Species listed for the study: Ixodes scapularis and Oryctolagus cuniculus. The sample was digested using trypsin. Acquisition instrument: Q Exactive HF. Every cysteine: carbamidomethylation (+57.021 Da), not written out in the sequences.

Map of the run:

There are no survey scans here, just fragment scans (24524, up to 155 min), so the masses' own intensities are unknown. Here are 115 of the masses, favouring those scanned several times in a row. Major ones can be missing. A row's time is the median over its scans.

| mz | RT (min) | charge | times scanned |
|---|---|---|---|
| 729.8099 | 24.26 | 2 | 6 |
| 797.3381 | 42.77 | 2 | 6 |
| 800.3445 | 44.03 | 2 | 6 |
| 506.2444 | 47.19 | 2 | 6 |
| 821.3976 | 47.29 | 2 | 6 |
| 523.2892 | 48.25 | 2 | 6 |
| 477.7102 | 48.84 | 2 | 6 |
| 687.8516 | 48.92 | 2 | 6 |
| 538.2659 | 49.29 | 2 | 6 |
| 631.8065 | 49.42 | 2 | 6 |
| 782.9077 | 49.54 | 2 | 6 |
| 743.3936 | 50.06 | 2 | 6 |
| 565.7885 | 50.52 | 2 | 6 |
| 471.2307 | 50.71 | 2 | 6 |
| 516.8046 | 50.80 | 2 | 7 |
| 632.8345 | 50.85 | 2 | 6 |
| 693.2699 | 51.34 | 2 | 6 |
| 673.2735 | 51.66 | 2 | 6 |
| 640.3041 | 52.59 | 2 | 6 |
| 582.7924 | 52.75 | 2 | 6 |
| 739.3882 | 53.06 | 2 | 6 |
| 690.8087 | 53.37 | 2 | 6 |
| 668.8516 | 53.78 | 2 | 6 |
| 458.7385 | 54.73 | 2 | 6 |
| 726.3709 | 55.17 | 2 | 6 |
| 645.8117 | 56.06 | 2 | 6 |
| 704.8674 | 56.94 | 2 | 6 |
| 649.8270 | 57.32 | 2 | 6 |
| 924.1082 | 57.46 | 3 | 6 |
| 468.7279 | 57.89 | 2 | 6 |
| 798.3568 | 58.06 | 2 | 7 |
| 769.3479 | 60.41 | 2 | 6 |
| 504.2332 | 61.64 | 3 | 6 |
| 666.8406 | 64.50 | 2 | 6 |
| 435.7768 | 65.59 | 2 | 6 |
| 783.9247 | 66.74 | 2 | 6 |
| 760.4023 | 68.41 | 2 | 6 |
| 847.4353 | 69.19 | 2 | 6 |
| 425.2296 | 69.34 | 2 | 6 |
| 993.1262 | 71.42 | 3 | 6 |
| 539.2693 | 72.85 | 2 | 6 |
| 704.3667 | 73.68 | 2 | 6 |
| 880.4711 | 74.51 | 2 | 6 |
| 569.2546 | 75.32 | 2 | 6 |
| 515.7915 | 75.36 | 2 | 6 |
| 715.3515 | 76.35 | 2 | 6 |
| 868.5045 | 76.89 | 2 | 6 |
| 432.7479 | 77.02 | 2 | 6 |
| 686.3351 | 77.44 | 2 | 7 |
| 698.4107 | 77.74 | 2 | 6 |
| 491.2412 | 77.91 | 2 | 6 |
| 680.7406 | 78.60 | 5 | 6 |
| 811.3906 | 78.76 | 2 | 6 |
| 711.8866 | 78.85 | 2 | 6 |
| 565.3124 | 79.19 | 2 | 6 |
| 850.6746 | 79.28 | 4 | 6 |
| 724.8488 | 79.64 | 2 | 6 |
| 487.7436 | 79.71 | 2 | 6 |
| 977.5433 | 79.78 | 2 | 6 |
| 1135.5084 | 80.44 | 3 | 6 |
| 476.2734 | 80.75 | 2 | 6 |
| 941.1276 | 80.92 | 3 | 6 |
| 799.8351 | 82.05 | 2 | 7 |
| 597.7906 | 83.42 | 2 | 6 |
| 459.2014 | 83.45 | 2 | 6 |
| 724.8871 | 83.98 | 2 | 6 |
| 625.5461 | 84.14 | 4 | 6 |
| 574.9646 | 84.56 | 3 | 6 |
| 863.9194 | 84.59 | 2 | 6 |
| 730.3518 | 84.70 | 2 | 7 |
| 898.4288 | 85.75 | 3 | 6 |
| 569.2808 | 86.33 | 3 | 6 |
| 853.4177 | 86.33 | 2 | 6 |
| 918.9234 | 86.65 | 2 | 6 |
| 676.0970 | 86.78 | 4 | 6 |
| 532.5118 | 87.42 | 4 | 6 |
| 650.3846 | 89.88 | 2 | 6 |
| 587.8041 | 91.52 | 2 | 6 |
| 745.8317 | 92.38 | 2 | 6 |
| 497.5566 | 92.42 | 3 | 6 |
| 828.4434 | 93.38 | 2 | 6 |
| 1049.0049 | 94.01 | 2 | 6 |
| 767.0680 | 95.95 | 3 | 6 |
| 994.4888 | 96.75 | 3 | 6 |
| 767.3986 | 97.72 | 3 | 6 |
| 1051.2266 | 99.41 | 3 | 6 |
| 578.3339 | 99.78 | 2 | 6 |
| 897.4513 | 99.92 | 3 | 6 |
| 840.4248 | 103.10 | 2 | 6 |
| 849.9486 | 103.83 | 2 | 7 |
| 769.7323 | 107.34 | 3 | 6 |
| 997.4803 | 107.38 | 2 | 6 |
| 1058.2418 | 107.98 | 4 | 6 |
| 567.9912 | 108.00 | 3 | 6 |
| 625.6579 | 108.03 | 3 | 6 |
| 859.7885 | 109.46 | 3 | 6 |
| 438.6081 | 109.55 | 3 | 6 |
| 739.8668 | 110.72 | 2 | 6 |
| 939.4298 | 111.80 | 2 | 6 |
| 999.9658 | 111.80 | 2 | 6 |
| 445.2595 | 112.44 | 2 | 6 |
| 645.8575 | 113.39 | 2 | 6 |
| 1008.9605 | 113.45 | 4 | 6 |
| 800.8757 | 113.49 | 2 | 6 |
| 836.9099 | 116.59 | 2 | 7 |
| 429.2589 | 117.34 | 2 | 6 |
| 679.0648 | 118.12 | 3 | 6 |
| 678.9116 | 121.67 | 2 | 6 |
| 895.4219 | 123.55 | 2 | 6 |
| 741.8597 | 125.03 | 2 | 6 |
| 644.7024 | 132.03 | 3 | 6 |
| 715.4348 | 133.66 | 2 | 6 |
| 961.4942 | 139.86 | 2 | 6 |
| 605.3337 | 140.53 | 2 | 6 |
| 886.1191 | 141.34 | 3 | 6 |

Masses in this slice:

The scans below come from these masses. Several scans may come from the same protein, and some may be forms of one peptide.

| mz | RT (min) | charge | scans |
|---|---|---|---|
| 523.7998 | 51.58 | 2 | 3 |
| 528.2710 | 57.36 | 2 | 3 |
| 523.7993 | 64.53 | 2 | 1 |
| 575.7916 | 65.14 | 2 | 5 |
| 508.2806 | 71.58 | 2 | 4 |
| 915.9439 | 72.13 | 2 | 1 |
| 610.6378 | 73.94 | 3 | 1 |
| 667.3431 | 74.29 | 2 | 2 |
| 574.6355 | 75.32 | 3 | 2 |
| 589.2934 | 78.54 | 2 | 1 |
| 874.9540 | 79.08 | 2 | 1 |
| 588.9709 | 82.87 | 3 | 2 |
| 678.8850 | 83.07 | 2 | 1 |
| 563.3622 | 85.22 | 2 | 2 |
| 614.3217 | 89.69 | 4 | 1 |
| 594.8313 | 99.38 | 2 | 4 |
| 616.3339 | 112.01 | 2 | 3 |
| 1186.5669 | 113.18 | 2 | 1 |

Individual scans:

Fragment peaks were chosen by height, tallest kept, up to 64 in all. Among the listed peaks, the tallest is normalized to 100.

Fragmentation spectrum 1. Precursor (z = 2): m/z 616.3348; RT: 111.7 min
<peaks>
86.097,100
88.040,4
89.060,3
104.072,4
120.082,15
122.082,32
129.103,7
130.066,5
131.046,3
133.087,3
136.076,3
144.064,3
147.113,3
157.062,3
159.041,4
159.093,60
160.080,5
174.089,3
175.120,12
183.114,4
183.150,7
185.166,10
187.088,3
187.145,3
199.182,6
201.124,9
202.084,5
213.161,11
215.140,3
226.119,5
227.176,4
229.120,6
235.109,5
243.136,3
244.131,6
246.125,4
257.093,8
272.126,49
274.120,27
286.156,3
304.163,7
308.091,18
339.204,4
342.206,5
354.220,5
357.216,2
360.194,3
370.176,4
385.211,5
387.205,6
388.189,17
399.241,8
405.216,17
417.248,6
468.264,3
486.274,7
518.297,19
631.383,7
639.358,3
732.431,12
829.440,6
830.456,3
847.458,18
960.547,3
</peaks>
Candidates, best first:
1. (carb)-DLLDTLTIER [probable]
From: Lysosomal acid phosphatase, putative (8028036, B7PCV9)
Fragment matches: 175.120 = y1, 304.163 = y2, 417.248 = y3, 518.297 = y4, 631.383 = y5, 732.431 = y6, 847.458 = y7, 960.547 = y8, 159.041 = b1, 272.126 = b2, 385.211 = b3, 286.156 = y2-18, 399.241 = y3-18, 829.440 = y7-18, 131.046 = a1, 244.131 = a2, 357.216 = a3, 187.145 = internal-TL-28, 199.182 = internal-LL-28, 201.124 = internal-LD-28, 215.140 = internal-TL, 227.176 = internal-LL, 229.120 = internal-LD, 243.136 = internal-IE, 342.206 = internal-LLD, 86.097 = imm L/I, 88.040 = imm D

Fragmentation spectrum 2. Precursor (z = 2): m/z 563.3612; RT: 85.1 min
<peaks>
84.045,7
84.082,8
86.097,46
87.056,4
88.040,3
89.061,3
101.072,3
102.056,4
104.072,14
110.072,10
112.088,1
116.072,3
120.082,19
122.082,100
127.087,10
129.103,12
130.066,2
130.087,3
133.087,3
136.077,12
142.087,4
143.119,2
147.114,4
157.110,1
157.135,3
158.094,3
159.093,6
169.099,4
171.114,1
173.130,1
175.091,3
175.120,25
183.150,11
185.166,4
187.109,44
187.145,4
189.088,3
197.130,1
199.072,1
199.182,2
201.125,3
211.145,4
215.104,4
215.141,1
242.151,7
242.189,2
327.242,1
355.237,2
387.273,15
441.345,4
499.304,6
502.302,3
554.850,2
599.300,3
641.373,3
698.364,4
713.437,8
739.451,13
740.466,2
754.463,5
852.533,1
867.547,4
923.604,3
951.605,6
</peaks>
Candidates, best first:
1. AGLLIRDIVR [confident]
From: Lysosomal acid phosphatase, putative (8028036, B7PCV9)
Fragment matches: 175.120 = y1, 387.273 = y3, 502.302 = y4, 242.151 = b3, 355.237 = b4, 739.451 = b7, 852.533 = b8, 951.605 = b9, 157.110 = y1-18, 158.094 = y1-17, 641.373 = y5-17, 754.463 = y6-17, 867.547 = y7-17, 101.072 = a2, 327.242 = a4, 923.604 = a9, 554.850 = p-17(2+), 86.097 = imm L/I, 88.040 = imm D, 112.088 = imm R-17

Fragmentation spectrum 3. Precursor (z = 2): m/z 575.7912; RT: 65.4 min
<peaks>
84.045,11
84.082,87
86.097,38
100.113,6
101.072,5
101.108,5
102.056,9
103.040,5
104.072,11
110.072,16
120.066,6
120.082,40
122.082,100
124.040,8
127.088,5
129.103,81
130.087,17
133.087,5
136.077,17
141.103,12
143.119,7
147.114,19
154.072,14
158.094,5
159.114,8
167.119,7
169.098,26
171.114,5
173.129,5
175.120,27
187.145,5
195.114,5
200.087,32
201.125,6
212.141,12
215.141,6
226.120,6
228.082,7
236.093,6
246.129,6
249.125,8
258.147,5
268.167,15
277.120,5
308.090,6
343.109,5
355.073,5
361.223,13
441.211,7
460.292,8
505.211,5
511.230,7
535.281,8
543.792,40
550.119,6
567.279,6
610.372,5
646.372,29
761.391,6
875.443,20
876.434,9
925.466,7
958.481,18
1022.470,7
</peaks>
Candidates, best first:
1. KM(ox)NDWVSVR [probable]
From: Lysosomal acid phosphatase, putative (8028036, B7PCV9)
Fragment matches: 175.120 = y1, 361.223 = y3, 460.292 = y4, 646.372 = y5, 761.391 = y6, 875.443 = y7, 1022.470 = y8, 505.211 = b4, 158.094 = y1-17, 958.481 = y8-64, 212.141 = b2-64, 441.211 = b4-64, 101.108 = a1, 543.792 = p-64(2+), 567.279 = p-17(2+), 84.082 = imm K-17

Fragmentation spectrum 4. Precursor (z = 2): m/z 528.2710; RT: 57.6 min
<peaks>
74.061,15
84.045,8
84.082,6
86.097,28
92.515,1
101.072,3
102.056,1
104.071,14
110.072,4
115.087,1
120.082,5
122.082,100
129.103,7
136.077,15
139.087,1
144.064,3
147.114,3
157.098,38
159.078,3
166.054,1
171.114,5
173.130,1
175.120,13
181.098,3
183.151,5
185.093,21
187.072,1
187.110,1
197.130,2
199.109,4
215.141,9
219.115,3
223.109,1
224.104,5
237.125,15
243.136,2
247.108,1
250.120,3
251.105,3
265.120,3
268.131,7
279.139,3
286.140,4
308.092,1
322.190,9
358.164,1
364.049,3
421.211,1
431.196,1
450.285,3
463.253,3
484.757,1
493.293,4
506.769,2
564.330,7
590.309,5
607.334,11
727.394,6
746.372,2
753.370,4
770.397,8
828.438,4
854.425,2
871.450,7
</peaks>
Candidates, best first:
1. SPTYNK(carb)FR [probable]
From: Lysosomal acid phosphatase, putative (8028036, B7PCV9)
Fragment matches: 175.120 = y1, 322.190 = y2, 493.293 = y3, 607.334 = y4, 770.397 = y5, 871.450 = y6, 484.757 = y7(2+), 185.093 = b2, 286.140 = b3, 590.309 = y4-17, 753.370 = y5-17, 854.425 = y6-17, 268.131 = b3-18, 431.196 = b4-18, 157.098 = a2, 74.061 = imm T, 120.082 = imm F, 136.077 = imm Y

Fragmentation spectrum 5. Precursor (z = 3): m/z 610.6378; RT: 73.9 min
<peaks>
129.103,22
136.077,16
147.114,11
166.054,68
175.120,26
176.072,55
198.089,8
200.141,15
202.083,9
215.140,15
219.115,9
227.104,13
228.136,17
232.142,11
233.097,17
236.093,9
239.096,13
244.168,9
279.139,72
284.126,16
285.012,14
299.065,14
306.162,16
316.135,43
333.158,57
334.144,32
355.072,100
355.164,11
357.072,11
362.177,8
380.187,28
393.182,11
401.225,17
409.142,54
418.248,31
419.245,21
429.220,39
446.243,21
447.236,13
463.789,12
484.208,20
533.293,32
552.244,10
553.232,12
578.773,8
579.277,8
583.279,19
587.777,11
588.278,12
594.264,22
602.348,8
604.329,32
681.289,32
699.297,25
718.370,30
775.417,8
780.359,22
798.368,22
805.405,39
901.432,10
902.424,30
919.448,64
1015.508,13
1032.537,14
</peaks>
Candidates, best first:
1. QSPEGAEVLNSNANLMR [confident]
From: Lysosomal acid phosphatase, putative (8028036, B7PCV9)
Fragment matches: 175.120 = y1, 306.162 = y2, 419.245 = y3, 533.293 = y4, 604.329 = y5, 718.370 = y6, 805.405 = y7, 919.448 = y8, 1032.537 = y9, 699.297 = b7, 798.368 = b8, 901.432 = y8-18, 902.424 = y8-17, 1015.508 = y9-17, 198.089 = b2-18, 552.244 = b6-18, 553.232 = b6-17, 681.289 = b7-18, 780.359 = b8-18, 284.126 = internal-PEG, 355.164 = internal-PEGA, 484.208 = internal-PEGAE, 583.279 = internal-PEGAEV

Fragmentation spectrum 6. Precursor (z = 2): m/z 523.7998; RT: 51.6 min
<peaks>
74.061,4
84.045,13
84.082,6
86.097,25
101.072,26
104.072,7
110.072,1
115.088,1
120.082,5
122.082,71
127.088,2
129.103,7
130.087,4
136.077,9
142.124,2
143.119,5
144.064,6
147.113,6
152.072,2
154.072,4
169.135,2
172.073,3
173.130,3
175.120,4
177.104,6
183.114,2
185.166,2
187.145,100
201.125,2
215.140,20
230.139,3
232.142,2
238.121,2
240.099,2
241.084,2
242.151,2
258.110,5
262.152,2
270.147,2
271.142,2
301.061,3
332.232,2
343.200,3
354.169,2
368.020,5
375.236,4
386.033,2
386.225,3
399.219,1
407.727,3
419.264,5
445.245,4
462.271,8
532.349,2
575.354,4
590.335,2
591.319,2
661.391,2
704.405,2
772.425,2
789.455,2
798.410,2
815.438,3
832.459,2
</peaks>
Candidates, best first:
1. TLQELSGK(carb)K [probable]
From: Lysosomal acid phosphatase, putative (8028036, B7PCV9)
Fragment matches: 147.113 = y1, 375.236 = y3, 462.271 = y4, 575.354 = y5, 704.405 = y6, 832.459 = y7, 215.140 = b2, 343.200 = b3, 129.103 = y1-18, 130.087 = y1-17, 445.245 = y4-17, 815.438 = y7-17, 407.727 = y7-18(2+), 74.061 = a1, 187.145 = a2, 173.130 = internal-LS-28, 183.114 = internal-LS-18, 201.125 = internal-LS, 240.099 = internal-QE-18, 242.151 = internal-LQ, 258.110 = internal-QE, 84.045 = imm E-18, 84.082 = imm K-17, 86.097 = imm L/I, 101.072 = imm Q

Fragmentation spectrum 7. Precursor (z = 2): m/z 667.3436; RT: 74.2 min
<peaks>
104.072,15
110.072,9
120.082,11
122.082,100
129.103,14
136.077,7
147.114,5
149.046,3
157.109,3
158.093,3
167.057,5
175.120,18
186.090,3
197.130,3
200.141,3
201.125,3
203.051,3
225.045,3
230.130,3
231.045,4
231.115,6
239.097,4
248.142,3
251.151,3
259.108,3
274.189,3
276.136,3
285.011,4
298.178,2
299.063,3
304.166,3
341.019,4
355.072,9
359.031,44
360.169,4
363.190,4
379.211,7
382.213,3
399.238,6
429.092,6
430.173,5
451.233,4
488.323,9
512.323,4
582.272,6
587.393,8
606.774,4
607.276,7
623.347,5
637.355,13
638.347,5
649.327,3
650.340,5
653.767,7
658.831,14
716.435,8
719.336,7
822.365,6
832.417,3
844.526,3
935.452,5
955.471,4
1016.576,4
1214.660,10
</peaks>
Candidates, best first:
1. RLEIPGCEGFR [likely]
From: Lysosomal acid phosphatase, putative (8028036, B7PCV9), if the peptide is right
Fragment matches: 175.120 = y1, 379.211 = y3, 822.365 = y7, 935.452 = y8, 399.238 = b3, 512.323 = b4, 955.471 = b8, 157.109 = y1-18, 158.093 = y1-17, 382.213 = b3-17, 658.831 = p-17(2+), 120.082 = imm F

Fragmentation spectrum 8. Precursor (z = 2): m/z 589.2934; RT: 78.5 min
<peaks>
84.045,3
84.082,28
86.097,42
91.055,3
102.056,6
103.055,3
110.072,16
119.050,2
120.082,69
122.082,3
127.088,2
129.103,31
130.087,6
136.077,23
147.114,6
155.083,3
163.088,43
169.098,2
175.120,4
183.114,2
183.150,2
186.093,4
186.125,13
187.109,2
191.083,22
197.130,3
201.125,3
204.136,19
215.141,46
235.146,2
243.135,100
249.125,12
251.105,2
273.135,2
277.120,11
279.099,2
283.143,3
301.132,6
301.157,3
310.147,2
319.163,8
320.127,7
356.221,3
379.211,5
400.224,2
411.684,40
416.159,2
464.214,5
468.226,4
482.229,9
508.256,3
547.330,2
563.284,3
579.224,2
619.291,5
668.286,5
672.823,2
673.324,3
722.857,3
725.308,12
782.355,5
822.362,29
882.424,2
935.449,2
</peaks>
Candidates, best first:
1. LEIPGCEGFR [confident]
From: Lysosomal acid phosphatase, putative (8028036, B7PCV9)
Fragment matches: 175.120 = y1, 379.211 = y3, 508.256 = y4, 668.286 = y5, 725.308 = y6, 822.362 = y7, 411.684 = y7(2+), 935.449 = y8, 468.226 = y8(2+), 243.135 = b2, 356.221 = b3, 215.141 = a2, 127.088 = internal-PG-28, 155.083 = internal-PG, 84.045 = imm E-18, 86.097 = imm L/I, 102.056 = imm E, 120.082 = imm F

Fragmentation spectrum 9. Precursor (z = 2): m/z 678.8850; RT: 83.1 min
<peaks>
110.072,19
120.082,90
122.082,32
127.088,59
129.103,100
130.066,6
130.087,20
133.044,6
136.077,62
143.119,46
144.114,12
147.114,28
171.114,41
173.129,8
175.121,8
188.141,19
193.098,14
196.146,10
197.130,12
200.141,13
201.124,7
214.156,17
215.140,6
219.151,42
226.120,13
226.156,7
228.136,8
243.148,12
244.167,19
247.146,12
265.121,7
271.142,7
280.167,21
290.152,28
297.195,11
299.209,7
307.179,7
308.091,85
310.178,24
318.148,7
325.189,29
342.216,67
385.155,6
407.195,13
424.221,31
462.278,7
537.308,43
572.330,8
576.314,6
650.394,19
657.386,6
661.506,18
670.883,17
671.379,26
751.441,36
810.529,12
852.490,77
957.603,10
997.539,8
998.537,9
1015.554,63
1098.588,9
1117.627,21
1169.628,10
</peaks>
Candidates, best first:
1. VAK(carb)YTTILNYK [probable]
From: Lysosomal acid phosphatase, putative (8028036, B7PCV9)
Fragment matches: 147.114 = y1, 310.178 = y2, 424.221 = y3, 537.308 = y4, 650.394 = y5, 751.441 = y6, 852.490 = y7, 1015.554 = y8, 171.114 = b2, 342.216 = b3, 129.103 = y1-18, 130.087 = y1-17, 407.195 = y3-17, 997.539 = y8-18, 1169.628 = y9-17, 325.189 = b3-17, 143.119 = a2, 197.130 = internal-TI-18, 200.141 = internal-LN-28, 215.140 = internal-TI, 228.136 = internal-LN, 243.148 = internal-AK(carb), 265.121 = internal-YT, 136.077 = imm Y, 998.537 = y8-18 13C

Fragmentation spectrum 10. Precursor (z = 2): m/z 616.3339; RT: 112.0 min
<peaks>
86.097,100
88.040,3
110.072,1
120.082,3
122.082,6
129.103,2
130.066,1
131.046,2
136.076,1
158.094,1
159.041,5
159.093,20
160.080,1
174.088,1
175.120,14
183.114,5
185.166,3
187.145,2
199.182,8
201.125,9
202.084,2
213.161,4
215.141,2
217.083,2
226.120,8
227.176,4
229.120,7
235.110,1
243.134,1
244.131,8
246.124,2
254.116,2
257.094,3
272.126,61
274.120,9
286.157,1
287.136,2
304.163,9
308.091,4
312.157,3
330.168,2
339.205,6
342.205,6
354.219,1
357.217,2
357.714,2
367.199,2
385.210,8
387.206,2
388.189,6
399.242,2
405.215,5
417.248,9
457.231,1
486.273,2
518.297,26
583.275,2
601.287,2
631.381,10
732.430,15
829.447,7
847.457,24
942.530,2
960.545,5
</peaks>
Same precursor as scan 1 and at about the same time. The peaks in common include that scan's y1, y2, y3, y4, y5, y6, y7 and y8.
Candidates, best first:
1. (carb)-DLLDTLTIER [probable]
From: Lysosomal acid phosphatase, putative (8028036, B7PCV9)
Fragment matches: 175.120 = y1, 304.163 = y2, 417.248 = y3, 518.297 = y4, 631.381 = y5, 732.430 = y6, 847.457 = y7, 960.545 = y8, 159.041 = b1, 272.126 = b2, 385.210 = b3, 601.287 = b5, 158.094 = y1-17, 287.136 = y2-17, 399.242 = y3-18, 357.714 = y6-18(2+), 829.447 = y7-18, 942.530 = y8-18, 254.116 = b2-18, 367.199 = b3-18, 583.275 = b5-18, 131.046 = a1, 244.131 = a2, 357.217 = a3, 187.145 = internal-TL-28, 199.182 = internal-LL-28, 201.125 = internal-LD-28, 215.141 = internal-TL, 217.083 = internal-DT, 227.176 = internal-LL, 229.120 = internal-LD, 243.134 = internal-IE, 312.157 = internal-LDT-18, 330.168 = internal-LDT, 342.205 = internal-LLD, 86.097 = imm L/I, 88.040 = imm D

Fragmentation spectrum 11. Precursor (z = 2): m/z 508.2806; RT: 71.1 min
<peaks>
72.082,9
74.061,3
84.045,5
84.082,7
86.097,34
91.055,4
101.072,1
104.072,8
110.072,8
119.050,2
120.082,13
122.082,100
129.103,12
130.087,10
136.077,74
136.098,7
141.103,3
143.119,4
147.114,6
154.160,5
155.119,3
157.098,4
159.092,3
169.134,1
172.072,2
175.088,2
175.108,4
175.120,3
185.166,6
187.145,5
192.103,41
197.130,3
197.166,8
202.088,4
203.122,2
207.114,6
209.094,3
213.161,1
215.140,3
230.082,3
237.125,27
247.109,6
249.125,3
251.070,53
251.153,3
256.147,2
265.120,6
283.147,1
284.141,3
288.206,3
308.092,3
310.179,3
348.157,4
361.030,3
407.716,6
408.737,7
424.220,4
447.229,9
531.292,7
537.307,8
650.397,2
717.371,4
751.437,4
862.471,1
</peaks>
Relative to scan 9, this peptide measures about 341.21 Da lighter. Recurring here: scan 9's y1, y2, y3, y4, y5 and y6.
Candidates, best first:
1. YTTILNYK [confident]
From: Lysosomal acid phosphatase, putative (8028036, B7PCV9)
Fragment matches: 147.114 = y1, 310.179 = y2, 424.220 = y3, 537.307 = y4, 650.397 = y5, 751.437 = y6, 265.120 = b2, 129.103 = y1-18, 130.087 = y1-17, 247.109 = b2-18, 348.157 = b3-18, 237.125 = a2, 74.061 = imm T, 84.082 = imm K-17, 86.097 = imm L/I, 136.077 = imm Y

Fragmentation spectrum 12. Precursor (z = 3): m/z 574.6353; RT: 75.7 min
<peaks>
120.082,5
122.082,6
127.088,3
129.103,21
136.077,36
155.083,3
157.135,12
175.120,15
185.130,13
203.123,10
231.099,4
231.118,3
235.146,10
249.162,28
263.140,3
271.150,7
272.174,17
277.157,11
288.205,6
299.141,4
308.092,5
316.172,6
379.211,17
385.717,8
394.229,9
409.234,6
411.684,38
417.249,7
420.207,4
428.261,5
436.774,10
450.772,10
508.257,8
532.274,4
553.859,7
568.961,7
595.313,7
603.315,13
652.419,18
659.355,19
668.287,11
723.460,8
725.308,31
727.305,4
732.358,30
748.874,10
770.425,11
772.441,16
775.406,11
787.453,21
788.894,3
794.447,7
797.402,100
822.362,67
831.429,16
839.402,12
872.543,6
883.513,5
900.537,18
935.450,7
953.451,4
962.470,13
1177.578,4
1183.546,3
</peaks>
Relative to scan 8, the neutral mass is about 544.31 Da heavier. Recurring here: that scan's y1, y3, y4, y5, y6, y7, y7(2+) and y8. Moved by the same mass: scan 8's b2 to 787.453 (b6 here), b3 to 900.537 (b7 here).
Candidates, best first:
1. KPYRLEIPGCEGFR [confident]
From: Lysosomal acid phosphatase, putative (8028036, B7PCV9)
Fragment matches: 175.120 = y1, 379.211 = y3, 508.257 = y4, 668.287 = y5, 725.308 = y6, 822.362 = y7, 411.684 = y7(2+), 935.450 = y8, 1177.578 = y10, 748.874 = y12(2+), 797.402 = y13(2+), 787.453 = b6, 394.229 = b6(2+), 900.537 = b7, 450.772 = b7(2+), 788.894 = y13-17(2+), 770.425 = b6-17, 385.717 = b6-17(2+), 883.513 = b7-17, 872.543 = a7, 568.961 = p-17(3+), 127.088 = internal-PG-28, 155.083 = internal-PG, 659.355 = internal-PYRLE, 772.441 = internal-PYRLEI, 120.082 = imm F, 136.077 = imm Y
Further peaks fit a co-eluting peptide: LYYVTENPM(ox)WHPR (3+), giving 272.174 = y2, 277.157 = b2, 409.234 = y3, 595.313 = y4, 839.402 = y6, 953.451 = y7, 1183.546 = y9

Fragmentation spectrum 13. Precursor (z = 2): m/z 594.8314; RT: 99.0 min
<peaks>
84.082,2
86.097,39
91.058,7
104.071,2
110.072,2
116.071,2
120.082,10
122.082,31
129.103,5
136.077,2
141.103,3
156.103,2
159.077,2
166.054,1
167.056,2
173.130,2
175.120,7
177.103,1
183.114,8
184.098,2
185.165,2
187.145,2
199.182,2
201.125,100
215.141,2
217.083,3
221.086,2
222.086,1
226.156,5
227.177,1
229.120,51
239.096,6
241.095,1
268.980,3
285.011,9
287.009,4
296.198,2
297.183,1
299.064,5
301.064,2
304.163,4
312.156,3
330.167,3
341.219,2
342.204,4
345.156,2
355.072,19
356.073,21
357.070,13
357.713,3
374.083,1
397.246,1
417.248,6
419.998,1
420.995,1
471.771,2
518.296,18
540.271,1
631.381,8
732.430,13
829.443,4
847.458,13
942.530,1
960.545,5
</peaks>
Compared with scan 10, the neutral mass is about 43.00 Da lighter. Recurring here: scan 10's y1, y2, y3, y4, y5, y6, y7 and y8. Shifted by that mass: that scan's b2 to 229.120, b3 to 342.204.
Candidates, best first:
1. DLLDTLTIER [confident]
From: Lysosomal acid phosphatase, putative (8028036, B7PCV9)
Fragment matches: 175.120 = y1, 304.163 = y2, 417.248 = y3, 518.296 = y4, 631.381 = y5, 732.430 = y6, 847.458 = y7, 960.545 = y8, 229.120 = b2, 342.204 = b3, 357.713 = y6-18(2+), 829.443 = y7-18, 942.530 = y8-18, 471.771 = y8-18(2+), 540.271 = b5-18, 201.125 = a2, 187.145 = internal-TL-28, 199.182 = internal-LL-28, 215.141 = internal-TL, 217.083 = internal-DT, 227.177 = internal-LL, 312.156 = internal-LDT-18, 330.167 = internal-LDT, 86.097 = imm L/I

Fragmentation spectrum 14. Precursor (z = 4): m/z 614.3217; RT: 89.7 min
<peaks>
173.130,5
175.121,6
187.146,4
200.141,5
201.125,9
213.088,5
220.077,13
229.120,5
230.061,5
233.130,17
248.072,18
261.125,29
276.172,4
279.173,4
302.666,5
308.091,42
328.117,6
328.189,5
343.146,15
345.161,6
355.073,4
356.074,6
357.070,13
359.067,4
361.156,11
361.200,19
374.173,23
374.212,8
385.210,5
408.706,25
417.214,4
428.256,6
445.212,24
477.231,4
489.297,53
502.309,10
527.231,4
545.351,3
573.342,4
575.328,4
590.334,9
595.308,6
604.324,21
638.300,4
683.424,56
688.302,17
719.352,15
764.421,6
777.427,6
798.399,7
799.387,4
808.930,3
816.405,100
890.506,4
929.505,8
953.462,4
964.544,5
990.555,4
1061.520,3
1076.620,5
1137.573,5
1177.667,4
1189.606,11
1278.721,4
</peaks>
Candidates, best first:
1. CSLTTFKDLAKPYIPDDWRK [confident]
From: Lysosomal acid phosphatase, putative (8028036, B7PCV9)
Fragment matches: 489.297 = y3, 604.324 = y4, 302.666 = y4(2+), 719.352 = y5, 816.405 = y6, 408.706 = y6(2+), 1189.606 = y9, 595.308 = y9(2+), 808.930 = y13(2+), 248.072 = b2, 361.156 = b3, 477.231 = b8(2+), 1137.573 = b10, 798.399 = y6-18, 230.061 = b2-18, 343.146 = b3-18, 220.077 = a2, 173.130 = internal-SL-28, 200.141 = internal-AK, 201.125 = internal-SL, 213.088 = internal-PD, 229.120 = internal-DL, 233.130 = internal-PY-28, 261.125 = internal-PY, 276.172 = internal-FK, 328.117 = internal-PDD, 374.212 = internal-PYI, 428.256 = internal-KDLA, 502.309 = internal-KPYI

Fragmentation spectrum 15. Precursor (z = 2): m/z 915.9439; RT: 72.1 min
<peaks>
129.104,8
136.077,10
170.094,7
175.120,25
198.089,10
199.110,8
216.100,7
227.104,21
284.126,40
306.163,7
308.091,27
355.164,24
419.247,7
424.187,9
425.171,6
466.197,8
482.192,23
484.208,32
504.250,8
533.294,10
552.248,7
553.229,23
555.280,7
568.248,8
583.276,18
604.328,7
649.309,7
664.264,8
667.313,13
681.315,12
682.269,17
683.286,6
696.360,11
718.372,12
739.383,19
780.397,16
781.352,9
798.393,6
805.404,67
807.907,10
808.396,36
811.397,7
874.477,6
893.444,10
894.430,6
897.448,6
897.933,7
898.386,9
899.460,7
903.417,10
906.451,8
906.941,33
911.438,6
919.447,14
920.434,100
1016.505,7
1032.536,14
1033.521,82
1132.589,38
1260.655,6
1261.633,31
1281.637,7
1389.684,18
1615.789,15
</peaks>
Compared with scan 5, this peptide measures about 0.98 Da heavier. Recurring here: that scan's y1, y2, y3, y4, y5, y6 and y7. Moved by the same mass: scan 5's y8 to 920.434, y9 to 1033.521.
Candidates, best first:
1. QSPEGAEVLN(deam)SNANLMR [confident]
From: Lysosomal acid phosphatase, putative (8028036, B7PCV9)
Fragment matches: 175.120 = y1, 306.163 = y2, 419.247 = y3, 533.294 = y4, 604.328 = y5, 718.372 = y6, 805.404 = y7, 920.434 = y8, 1033.521 = y9, 1132.589 = y10, 1261.633 = y11, 1389.684 = y13, 1615.789 = y15, 808.396 = y15(2+), 216.100 = b2, 903.417 = y8-17, 198.089 = b2-18, 424.187 = b4-18, 425.171 = b4-17, 482.192 = b5-17, 552.248 = b6-18, 553.229 = b6-17, 682.269 = b7-17, 781.352 = b8-17, 893.444 = b9-18, 894.430 = b9-17, 906.941 = p-18(2+), 199.110 = internal-PE-28, 227.104 = internal-PE, 284.126 = internal-PEG, 355.164 = internal-PEGA, 484.208 = internal-PEGAE, 583.276 = internal-PEGAEV

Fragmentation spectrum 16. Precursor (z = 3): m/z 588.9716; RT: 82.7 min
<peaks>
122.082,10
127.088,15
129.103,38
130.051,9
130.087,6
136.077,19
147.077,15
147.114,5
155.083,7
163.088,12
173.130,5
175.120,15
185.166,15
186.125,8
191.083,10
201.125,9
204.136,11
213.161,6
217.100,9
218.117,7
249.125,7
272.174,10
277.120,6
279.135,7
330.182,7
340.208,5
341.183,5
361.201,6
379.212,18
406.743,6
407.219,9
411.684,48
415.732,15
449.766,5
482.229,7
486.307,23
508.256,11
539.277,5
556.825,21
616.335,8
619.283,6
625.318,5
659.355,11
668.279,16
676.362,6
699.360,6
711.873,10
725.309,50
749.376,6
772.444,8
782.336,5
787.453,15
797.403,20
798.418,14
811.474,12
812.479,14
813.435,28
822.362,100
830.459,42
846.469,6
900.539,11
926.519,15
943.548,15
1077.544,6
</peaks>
Candidates, best first:
1. (carb)-KPYRLEIPGCEGFR [possible]
2. K(carb)PYRLEIPGCEGFR [possible]
From: Lysosomal acid phosphatase, putative (8028036, B7PCV9)
Fragment matches under the best match: 175.120 = y1, 379.212 = y3, 508.256 = y4, 725.309 = y6, 822.362 = y7, 411.684 = y7(2+), 797.403 = y13(2+), 830.459 = b6, 415.732 = b6(2+), 943.548 = b7, 361.201 = y3-18, 813.435 = b6-17, 407.219 = b6-17(2+), 926.519 = b7-17, 127.088 = internal-PG-28, 155.083 = internal-PG, 659.355 = internal-PYRLE, 772.444 = internal-PYRLEI, 136.077 = imm Y

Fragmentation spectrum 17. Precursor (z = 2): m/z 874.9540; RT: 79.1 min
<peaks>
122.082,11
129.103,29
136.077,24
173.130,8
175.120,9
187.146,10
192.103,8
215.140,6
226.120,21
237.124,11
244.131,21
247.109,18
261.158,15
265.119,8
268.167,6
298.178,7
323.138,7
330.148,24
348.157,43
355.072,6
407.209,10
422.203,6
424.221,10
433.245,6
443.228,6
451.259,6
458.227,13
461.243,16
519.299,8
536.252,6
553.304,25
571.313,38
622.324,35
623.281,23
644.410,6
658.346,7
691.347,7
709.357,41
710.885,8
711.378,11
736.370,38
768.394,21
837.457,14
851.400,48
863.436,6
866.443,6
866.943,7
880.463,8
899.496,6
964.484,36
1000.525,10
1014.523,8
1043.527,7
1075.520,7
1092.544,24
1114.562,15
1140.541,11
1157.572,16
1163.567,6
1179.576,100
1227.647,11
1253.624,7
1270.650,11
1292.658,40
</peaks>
Relative to scan 11, this peptide measures about 733.35 Da heavier. Recurring here: scan 11's b2. Moved by the same mass: that scan's y1 to 880.463 (y7 here), y2 to 1043.527 (y8 here), y3 to 1157.572 (y9 here), y4 to 1270.650 (y10 here).
Candidates, best first:
1. YTTILNYK(carb)SPTYNK [probable]
From: Lysosomal acid phosphatase, putative (8028036, B7PCV9)
Fragment matches: 261.158 = y2, 424.221 = y3, 622.324 = y5, 709.357 = y6, 880.463 = y7, 1043.527 = y8, 1157.572 = y9, 1270.650 = y10, 265.119 = b2, 129.103 = y1-18, 244.131 = y2-17, 691.347 = y6-18, 863.436 = y7-17, 1140.541 = y9-17, 1253.624 = y10-17, 247.109 = b2-18, 348.157 = b3-18, 461.243 = b4-18, 736.370 = b12-17(2+), 237.124 = a2, 866.443 = p-17(2+), 422.203 = internal-YK(carb)S, 536.252 = internal-NYK(carb)S, 136.077 = imm Y, 866.943 = p-17(2+) 13C

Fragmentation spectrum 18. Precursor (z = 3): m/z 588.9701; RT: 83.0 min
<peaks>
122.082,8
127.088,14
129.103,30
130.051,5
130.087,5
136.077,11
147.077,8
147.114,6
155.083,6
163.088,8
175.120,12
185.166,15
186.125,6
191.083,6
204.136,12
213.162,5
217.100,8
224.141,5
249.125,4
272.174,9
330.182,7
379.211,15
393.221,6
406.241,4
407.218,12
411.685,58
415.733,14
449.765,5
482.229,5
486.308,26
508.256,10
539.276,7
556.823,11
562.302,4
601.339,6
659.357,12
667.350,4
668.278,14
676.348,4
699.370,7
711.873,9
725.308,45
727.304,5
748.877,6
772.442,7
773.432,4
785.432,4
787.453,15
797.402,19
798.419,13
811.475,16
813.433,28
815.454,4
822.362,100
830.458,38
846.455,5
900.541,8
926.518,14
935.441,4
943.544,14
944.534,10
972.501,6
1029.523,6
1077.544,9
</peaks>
Compared with scan 12, the neutral mass is about 43.00 Da heavier. Recurring here: scan 12's y3, y4, y6, y7, y7(2+), y8, y12(2+) and y13(2+). Shifted by that mass, divided by the ion's charge: scan 12's b6 to 830.458, b6(2+) to 415.733, b7 to 943.544.
Candidates, best first:
1. (carb)-KPYRLEIPGCEGFR [possible]
2. K(carb)PYRLEIPGCEGFR [possible]
From: Lysosomal acid phosphatase, putative (8028036, B7PCV9)
Fragment matches under the best match: 175.120 = y1, 379.211 = y3, 508.256 = y4, 725.308 = y6, 822.362 = y7, 411.685 = y7(2+), 935.441 = y8, 748.877 = y12(2+), 797.402 = y13(2+), 830.458 = b6, 415.733 = b6(2+), 943.544 = b7, 813.433 = b6-17, 407.218 = b6-17(2+), 926.518 = b7-17, 127.088 = internal-PG-28, 155.083 = internal-PG, 562.302 = internal-YRLE, 659.357 = internal-PYRLE, 772.442 = internal-PYRLEI, 136.077 = imm Y

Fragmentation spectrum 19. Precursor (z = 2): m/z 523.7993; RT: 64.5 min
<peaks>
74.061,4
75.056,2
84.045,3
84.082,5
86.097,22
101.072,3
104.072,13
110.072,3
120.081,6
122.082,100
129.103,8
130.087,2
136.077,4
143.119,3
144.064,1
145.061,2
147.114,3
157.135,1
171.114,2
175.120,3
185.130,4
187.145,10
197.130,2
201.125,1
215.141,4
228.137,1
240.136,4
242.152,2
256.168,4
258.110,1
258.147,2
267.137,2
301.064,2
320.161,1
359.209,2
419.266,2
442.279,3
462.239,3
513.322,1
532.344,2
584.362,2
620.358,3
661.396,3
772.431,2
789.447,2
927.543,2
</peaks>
Candidates, best first:
1. (carb)-TLQELSGKK [likely]
From: Lysosomal acid phosphatase, putative (8028036, B7PCV9), if the peptide is right
Fragment matches: 147.114 = y1, 419.266 = y4, 532.344 = y5, 661.396 = y6, 789.447 = y7, 145.061 = b1, 258.147 = b2, 129.103 = y1-18, 130.087 = y1-17, 201.125 = y4-18(2+), 772.431 = y7-17, 240.136 = b2-18, 74.061 = imm T, 84.045 = imm E-18, 84.082 = imm K-17, 86.097 = imm L/I, 101.072 = imm Q

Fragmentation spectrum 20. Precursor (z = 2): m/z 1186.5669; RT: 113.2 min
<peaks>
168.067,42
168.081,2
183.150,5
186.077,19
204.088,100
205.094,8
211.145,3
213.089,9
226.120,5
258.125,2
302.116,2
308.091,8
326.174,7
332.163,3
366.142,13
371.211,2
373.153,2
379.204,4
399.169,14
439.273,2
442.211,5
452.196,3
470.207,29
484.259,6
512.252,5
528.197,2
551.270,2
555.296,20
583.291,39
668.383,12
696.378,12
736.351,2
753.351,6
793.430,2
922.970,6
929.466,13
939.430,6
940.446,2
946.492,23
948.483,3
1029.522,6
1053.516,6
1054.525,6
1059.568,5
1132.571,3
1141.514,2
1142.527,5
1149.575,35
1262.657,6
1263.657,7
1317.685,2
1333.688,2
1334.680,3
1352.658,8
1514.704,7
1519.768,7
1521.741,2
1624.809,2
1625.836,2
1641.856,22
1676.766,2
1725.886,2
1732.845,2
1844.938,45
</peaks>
Candidates, best first:
1. IPDWALPLWGN(HexNAc2Hex2)MTK [probable]
From: Lysosomal acid phosphatase, putative (8028036, B7PCV9)
Fragment matches: 379.204 = y3, 736.351 = y6, 946.492 = y8, 1059.568 = y9, 211.145 = b2, 326.174 = b3, 512.252 = b4, 583.291 = b5, 696.378 = b6, 793.430 = b7, 1263.657 = b11, 929.466 = y8-17, 183.150 = a2, 484.259 = a4, 555.296 = a5, 668.383 = a6, 168.067 = ox HexNAc-2H2O, 186.077 = ox HexNAc-H2O, 204.088 = ox HexNAc, 366.142 = ox HexHexNAc, 528.197 = ox Hex2HexNAc, 922.970 = Y1(2+), 1641.856 = Y0, 1844.938 = Y1, 213.089 = internal-PD, 258.125 = internal-WA, 302.116 = internal-DW, 371.211 = internal-WAL, 373.153 = internal-DWA, 399.169 = internal-PDW, 470.207 = internal-PDWA

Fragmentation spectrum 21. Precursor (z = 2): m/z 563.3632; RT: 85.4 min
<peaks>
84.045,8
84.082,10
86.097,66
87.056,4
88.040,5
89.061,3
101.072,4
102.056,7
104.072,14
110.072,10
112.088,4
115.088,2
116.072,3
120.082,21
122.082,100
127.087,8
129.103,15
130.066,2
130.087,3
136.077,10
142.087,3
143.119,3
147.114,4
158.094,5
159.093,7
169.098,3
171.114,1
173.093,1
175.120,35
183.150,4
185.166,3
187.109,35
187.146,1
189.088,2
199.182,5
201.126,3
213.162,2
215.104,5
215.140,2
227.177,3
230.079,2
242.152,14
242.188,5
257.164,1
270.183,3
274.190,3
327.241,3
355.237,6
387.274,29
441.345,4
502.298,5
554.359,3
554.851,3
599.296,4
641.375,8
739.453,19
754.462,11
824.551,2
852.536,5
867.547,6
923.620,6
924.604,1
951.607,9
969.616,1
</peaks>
The same precursor as scan 2 and at about the same time. Recurring here: that scan's b3, b4, b7, b8, b9, y1, y3 and y4.
Candidates, best first:
1. AGLLIRDIVR [confident]
From: Lysosomal acid phosphatase, putative (8028036, B7PCV9)
Fragment matches: 175.120 = y1, 274.190 = y2, 387.274 = y3, 502.298 = y4, 242.152 = b3, 355.237 = b4, 739.453 = b7, 852.536 = b8, 951.607 = b9, 158.094 = y1-17, 257.164 = y2-17, 641.375 = y5-17, 754.462 = y6-17, 867.547 = y7-17, 101.072 = a2, 327.241 = a4, 554.359 = p-18(2+), 554.851 = p-17(2+), 86.097 = imm L/I, 88.040 = imm D, 112.088 = imm R-17

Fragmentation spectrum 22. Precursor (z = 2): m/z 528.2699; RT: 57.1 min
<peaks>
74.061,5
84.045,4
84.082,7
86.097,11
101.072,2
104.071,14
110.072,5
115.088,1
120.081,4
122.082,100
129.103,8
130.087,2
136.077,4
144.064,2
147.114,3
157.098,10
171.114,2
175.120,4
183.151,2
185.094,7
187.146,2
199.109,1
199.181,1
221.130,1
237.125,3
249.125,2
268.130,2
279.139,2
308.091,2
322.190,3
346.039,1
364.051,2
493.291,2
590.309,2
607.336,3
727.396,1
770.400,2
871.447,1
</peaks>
The same precursor as scan 4. The peaks in common include that scan's b2, y1, y2, y3, y4, y5 and y6.
Candidates, best first:
1. SPTYNK(carb)FR [likely]
From: Lysosomal acid phosphatase, putative (8028036, B7PCV9), if the peptide is right
Fragment matches: 175.120 = y1, 322.190 = y2, 493.291 = y3, 607.336 = y4, 770.400 = y5, 871.447 = y6, 185.094 = b2, 590.309 = y4-17, 268.130 = b3-18, 157.098 = a2, 74.061 = imm T, 120.081 = imm F, 136.077 = imm Y

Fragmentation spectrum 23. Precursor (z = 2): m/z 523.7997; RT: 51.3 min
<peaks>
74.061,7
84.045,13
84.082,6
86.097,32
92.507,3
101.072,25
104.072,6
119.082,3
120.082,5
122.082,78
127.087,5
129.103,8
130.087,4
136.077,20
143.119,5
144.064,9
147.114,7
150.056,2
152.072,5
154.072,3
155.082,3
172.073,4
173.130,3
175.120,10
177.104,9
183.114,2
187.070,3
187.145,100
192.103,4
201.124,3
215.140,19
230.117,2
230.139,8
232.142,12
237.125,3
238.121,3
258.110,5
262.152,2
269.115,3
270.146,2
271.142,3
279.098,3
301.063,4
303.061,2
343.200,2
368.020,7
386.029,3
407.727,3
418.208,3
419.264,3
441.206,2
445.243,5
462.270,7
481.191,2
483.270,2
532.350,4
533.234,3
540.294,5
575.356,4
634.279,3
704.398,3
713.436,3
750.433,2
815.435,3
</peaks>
The same precursor as scan 6 and at about the same time. Shared peaks include that scan's b2, b3, y1, y4, y5 and y6.
Candidates, best first:
1. TLQELSGK(carb)K [likely]
From: Lysosomal acid phosphatase, putative (8028036, B7PCV9), if the peptide is right
Fragment matches: 147.114 = y1, 462.270 = y4, 575.356 = y5, 704.398 = y6, 215.140 = b2, 343.200 = b3, 129.103 = y1-18, 130.087 = y1-17, 445.243 = y4-17, 815.435 = y7-17, 407.727 = y7-18(2+), 74.061 = a1, 187.145 = a2, 84.045 = imm E-18, 84.082 = imm K-17, 86.097 = imm L/I, 101.072 = imm Q

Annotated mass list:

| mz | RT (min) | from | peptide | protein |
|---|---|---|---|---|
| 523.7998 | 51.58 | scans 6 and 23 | TLQELSGK(carb)K | Lysosomal acid phosphatase, putative (B7PCV9) |
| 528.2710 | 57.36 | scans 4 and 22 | SPTYNK(carb)FR | Lysosomal acid phosphatase, putative (B7PCV9) |
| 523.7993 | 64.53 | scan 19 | (carb)-TLQELSGKK (uncertain) | Lysosomal acid phosphatase, putative (B7PCV9), if the peptide is right |
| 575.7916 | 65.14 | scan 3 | KM(ox)NDWVSVR | Lysosomal acid phosphatase, putative (B7PCV9) |
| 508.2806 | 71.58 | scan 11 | YTTILNYK | Lysosomal acid phosphatase, putative (B7PCV9) |
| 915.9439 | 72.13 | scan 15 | QSPEGAEVLN(deam)SNANLMR | Lysosomal acid phosphatase, putative (B7PCV9) |
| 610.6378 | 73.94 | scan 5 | QSPEGAEVLNSNANLMR | Lysosomal acid phosphatase, putative (B7PCV9) |
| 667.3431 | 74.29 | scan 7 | RLEIPGCEGFR (uncertain) | Lysosomal acid phosphatase, putative (B7PCV9), if the peptide is right |
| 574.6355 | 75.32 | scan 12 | KPYRLEIPGCEGFR | Lysosomal acid phosphatase, putative (B7PCV9) |
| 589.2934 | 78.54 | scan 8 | LEIPGCEGFR | Lysosomal acid phosphatase, putative (B7PCV9) |
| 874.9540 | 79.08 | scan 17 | YTTILNYK(carb)SPTYNK | Lysosomal acid phosphatase, putative (B7PCV9) |
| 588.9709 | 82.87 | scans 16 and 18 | (carb)-KPYRLEIPGCEGFR (site uncertain) | Lysosomal acid phosphatase, putative (B7PCV9) |
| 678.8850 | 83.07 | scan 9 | VAK(carb)YTTILNYK | Lysosomal acid phosphatase, putative (B7PCV9) |
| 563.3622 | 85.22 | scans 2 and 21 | AGLLIRDIVR | Lysosomal acid phosphatase, putative (B7PCV9) |
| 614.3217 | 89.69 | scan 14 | CSLTTFKDLAKPYIPDDWRK | Lysosomal acid phosphatase, putative (B7PCV9) |
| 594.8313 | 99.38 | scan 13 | DLLDTLTIER | Lysosomal acid phosphatase, putative (B7PCV9) |
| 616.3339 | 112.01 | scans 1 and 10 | (carb)-DLLDTLTIER | Lysosomal acid phosphatase, putative (B7PCV9) |
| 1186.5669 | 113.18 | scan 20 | IPDWALPLWGN(HexNAc2Hex2)MTK | Lysosomal acid phosphatase, putative (B7PCV9) |

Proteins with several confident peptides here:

- Scans 1, 2, 3, 4, 5, 6, 8, 9, 10, 11, 12, 13, 14, 15, 16, 17, 18, 20 and 21: 13 peptides of Lysosomal acid phosphatase, putative (8028036, B7PCV9). These scans cover residues 164-207, 213-255 and 325-358 of its 373 residues. Scans 7, 19, 22 and 23 may belong here too.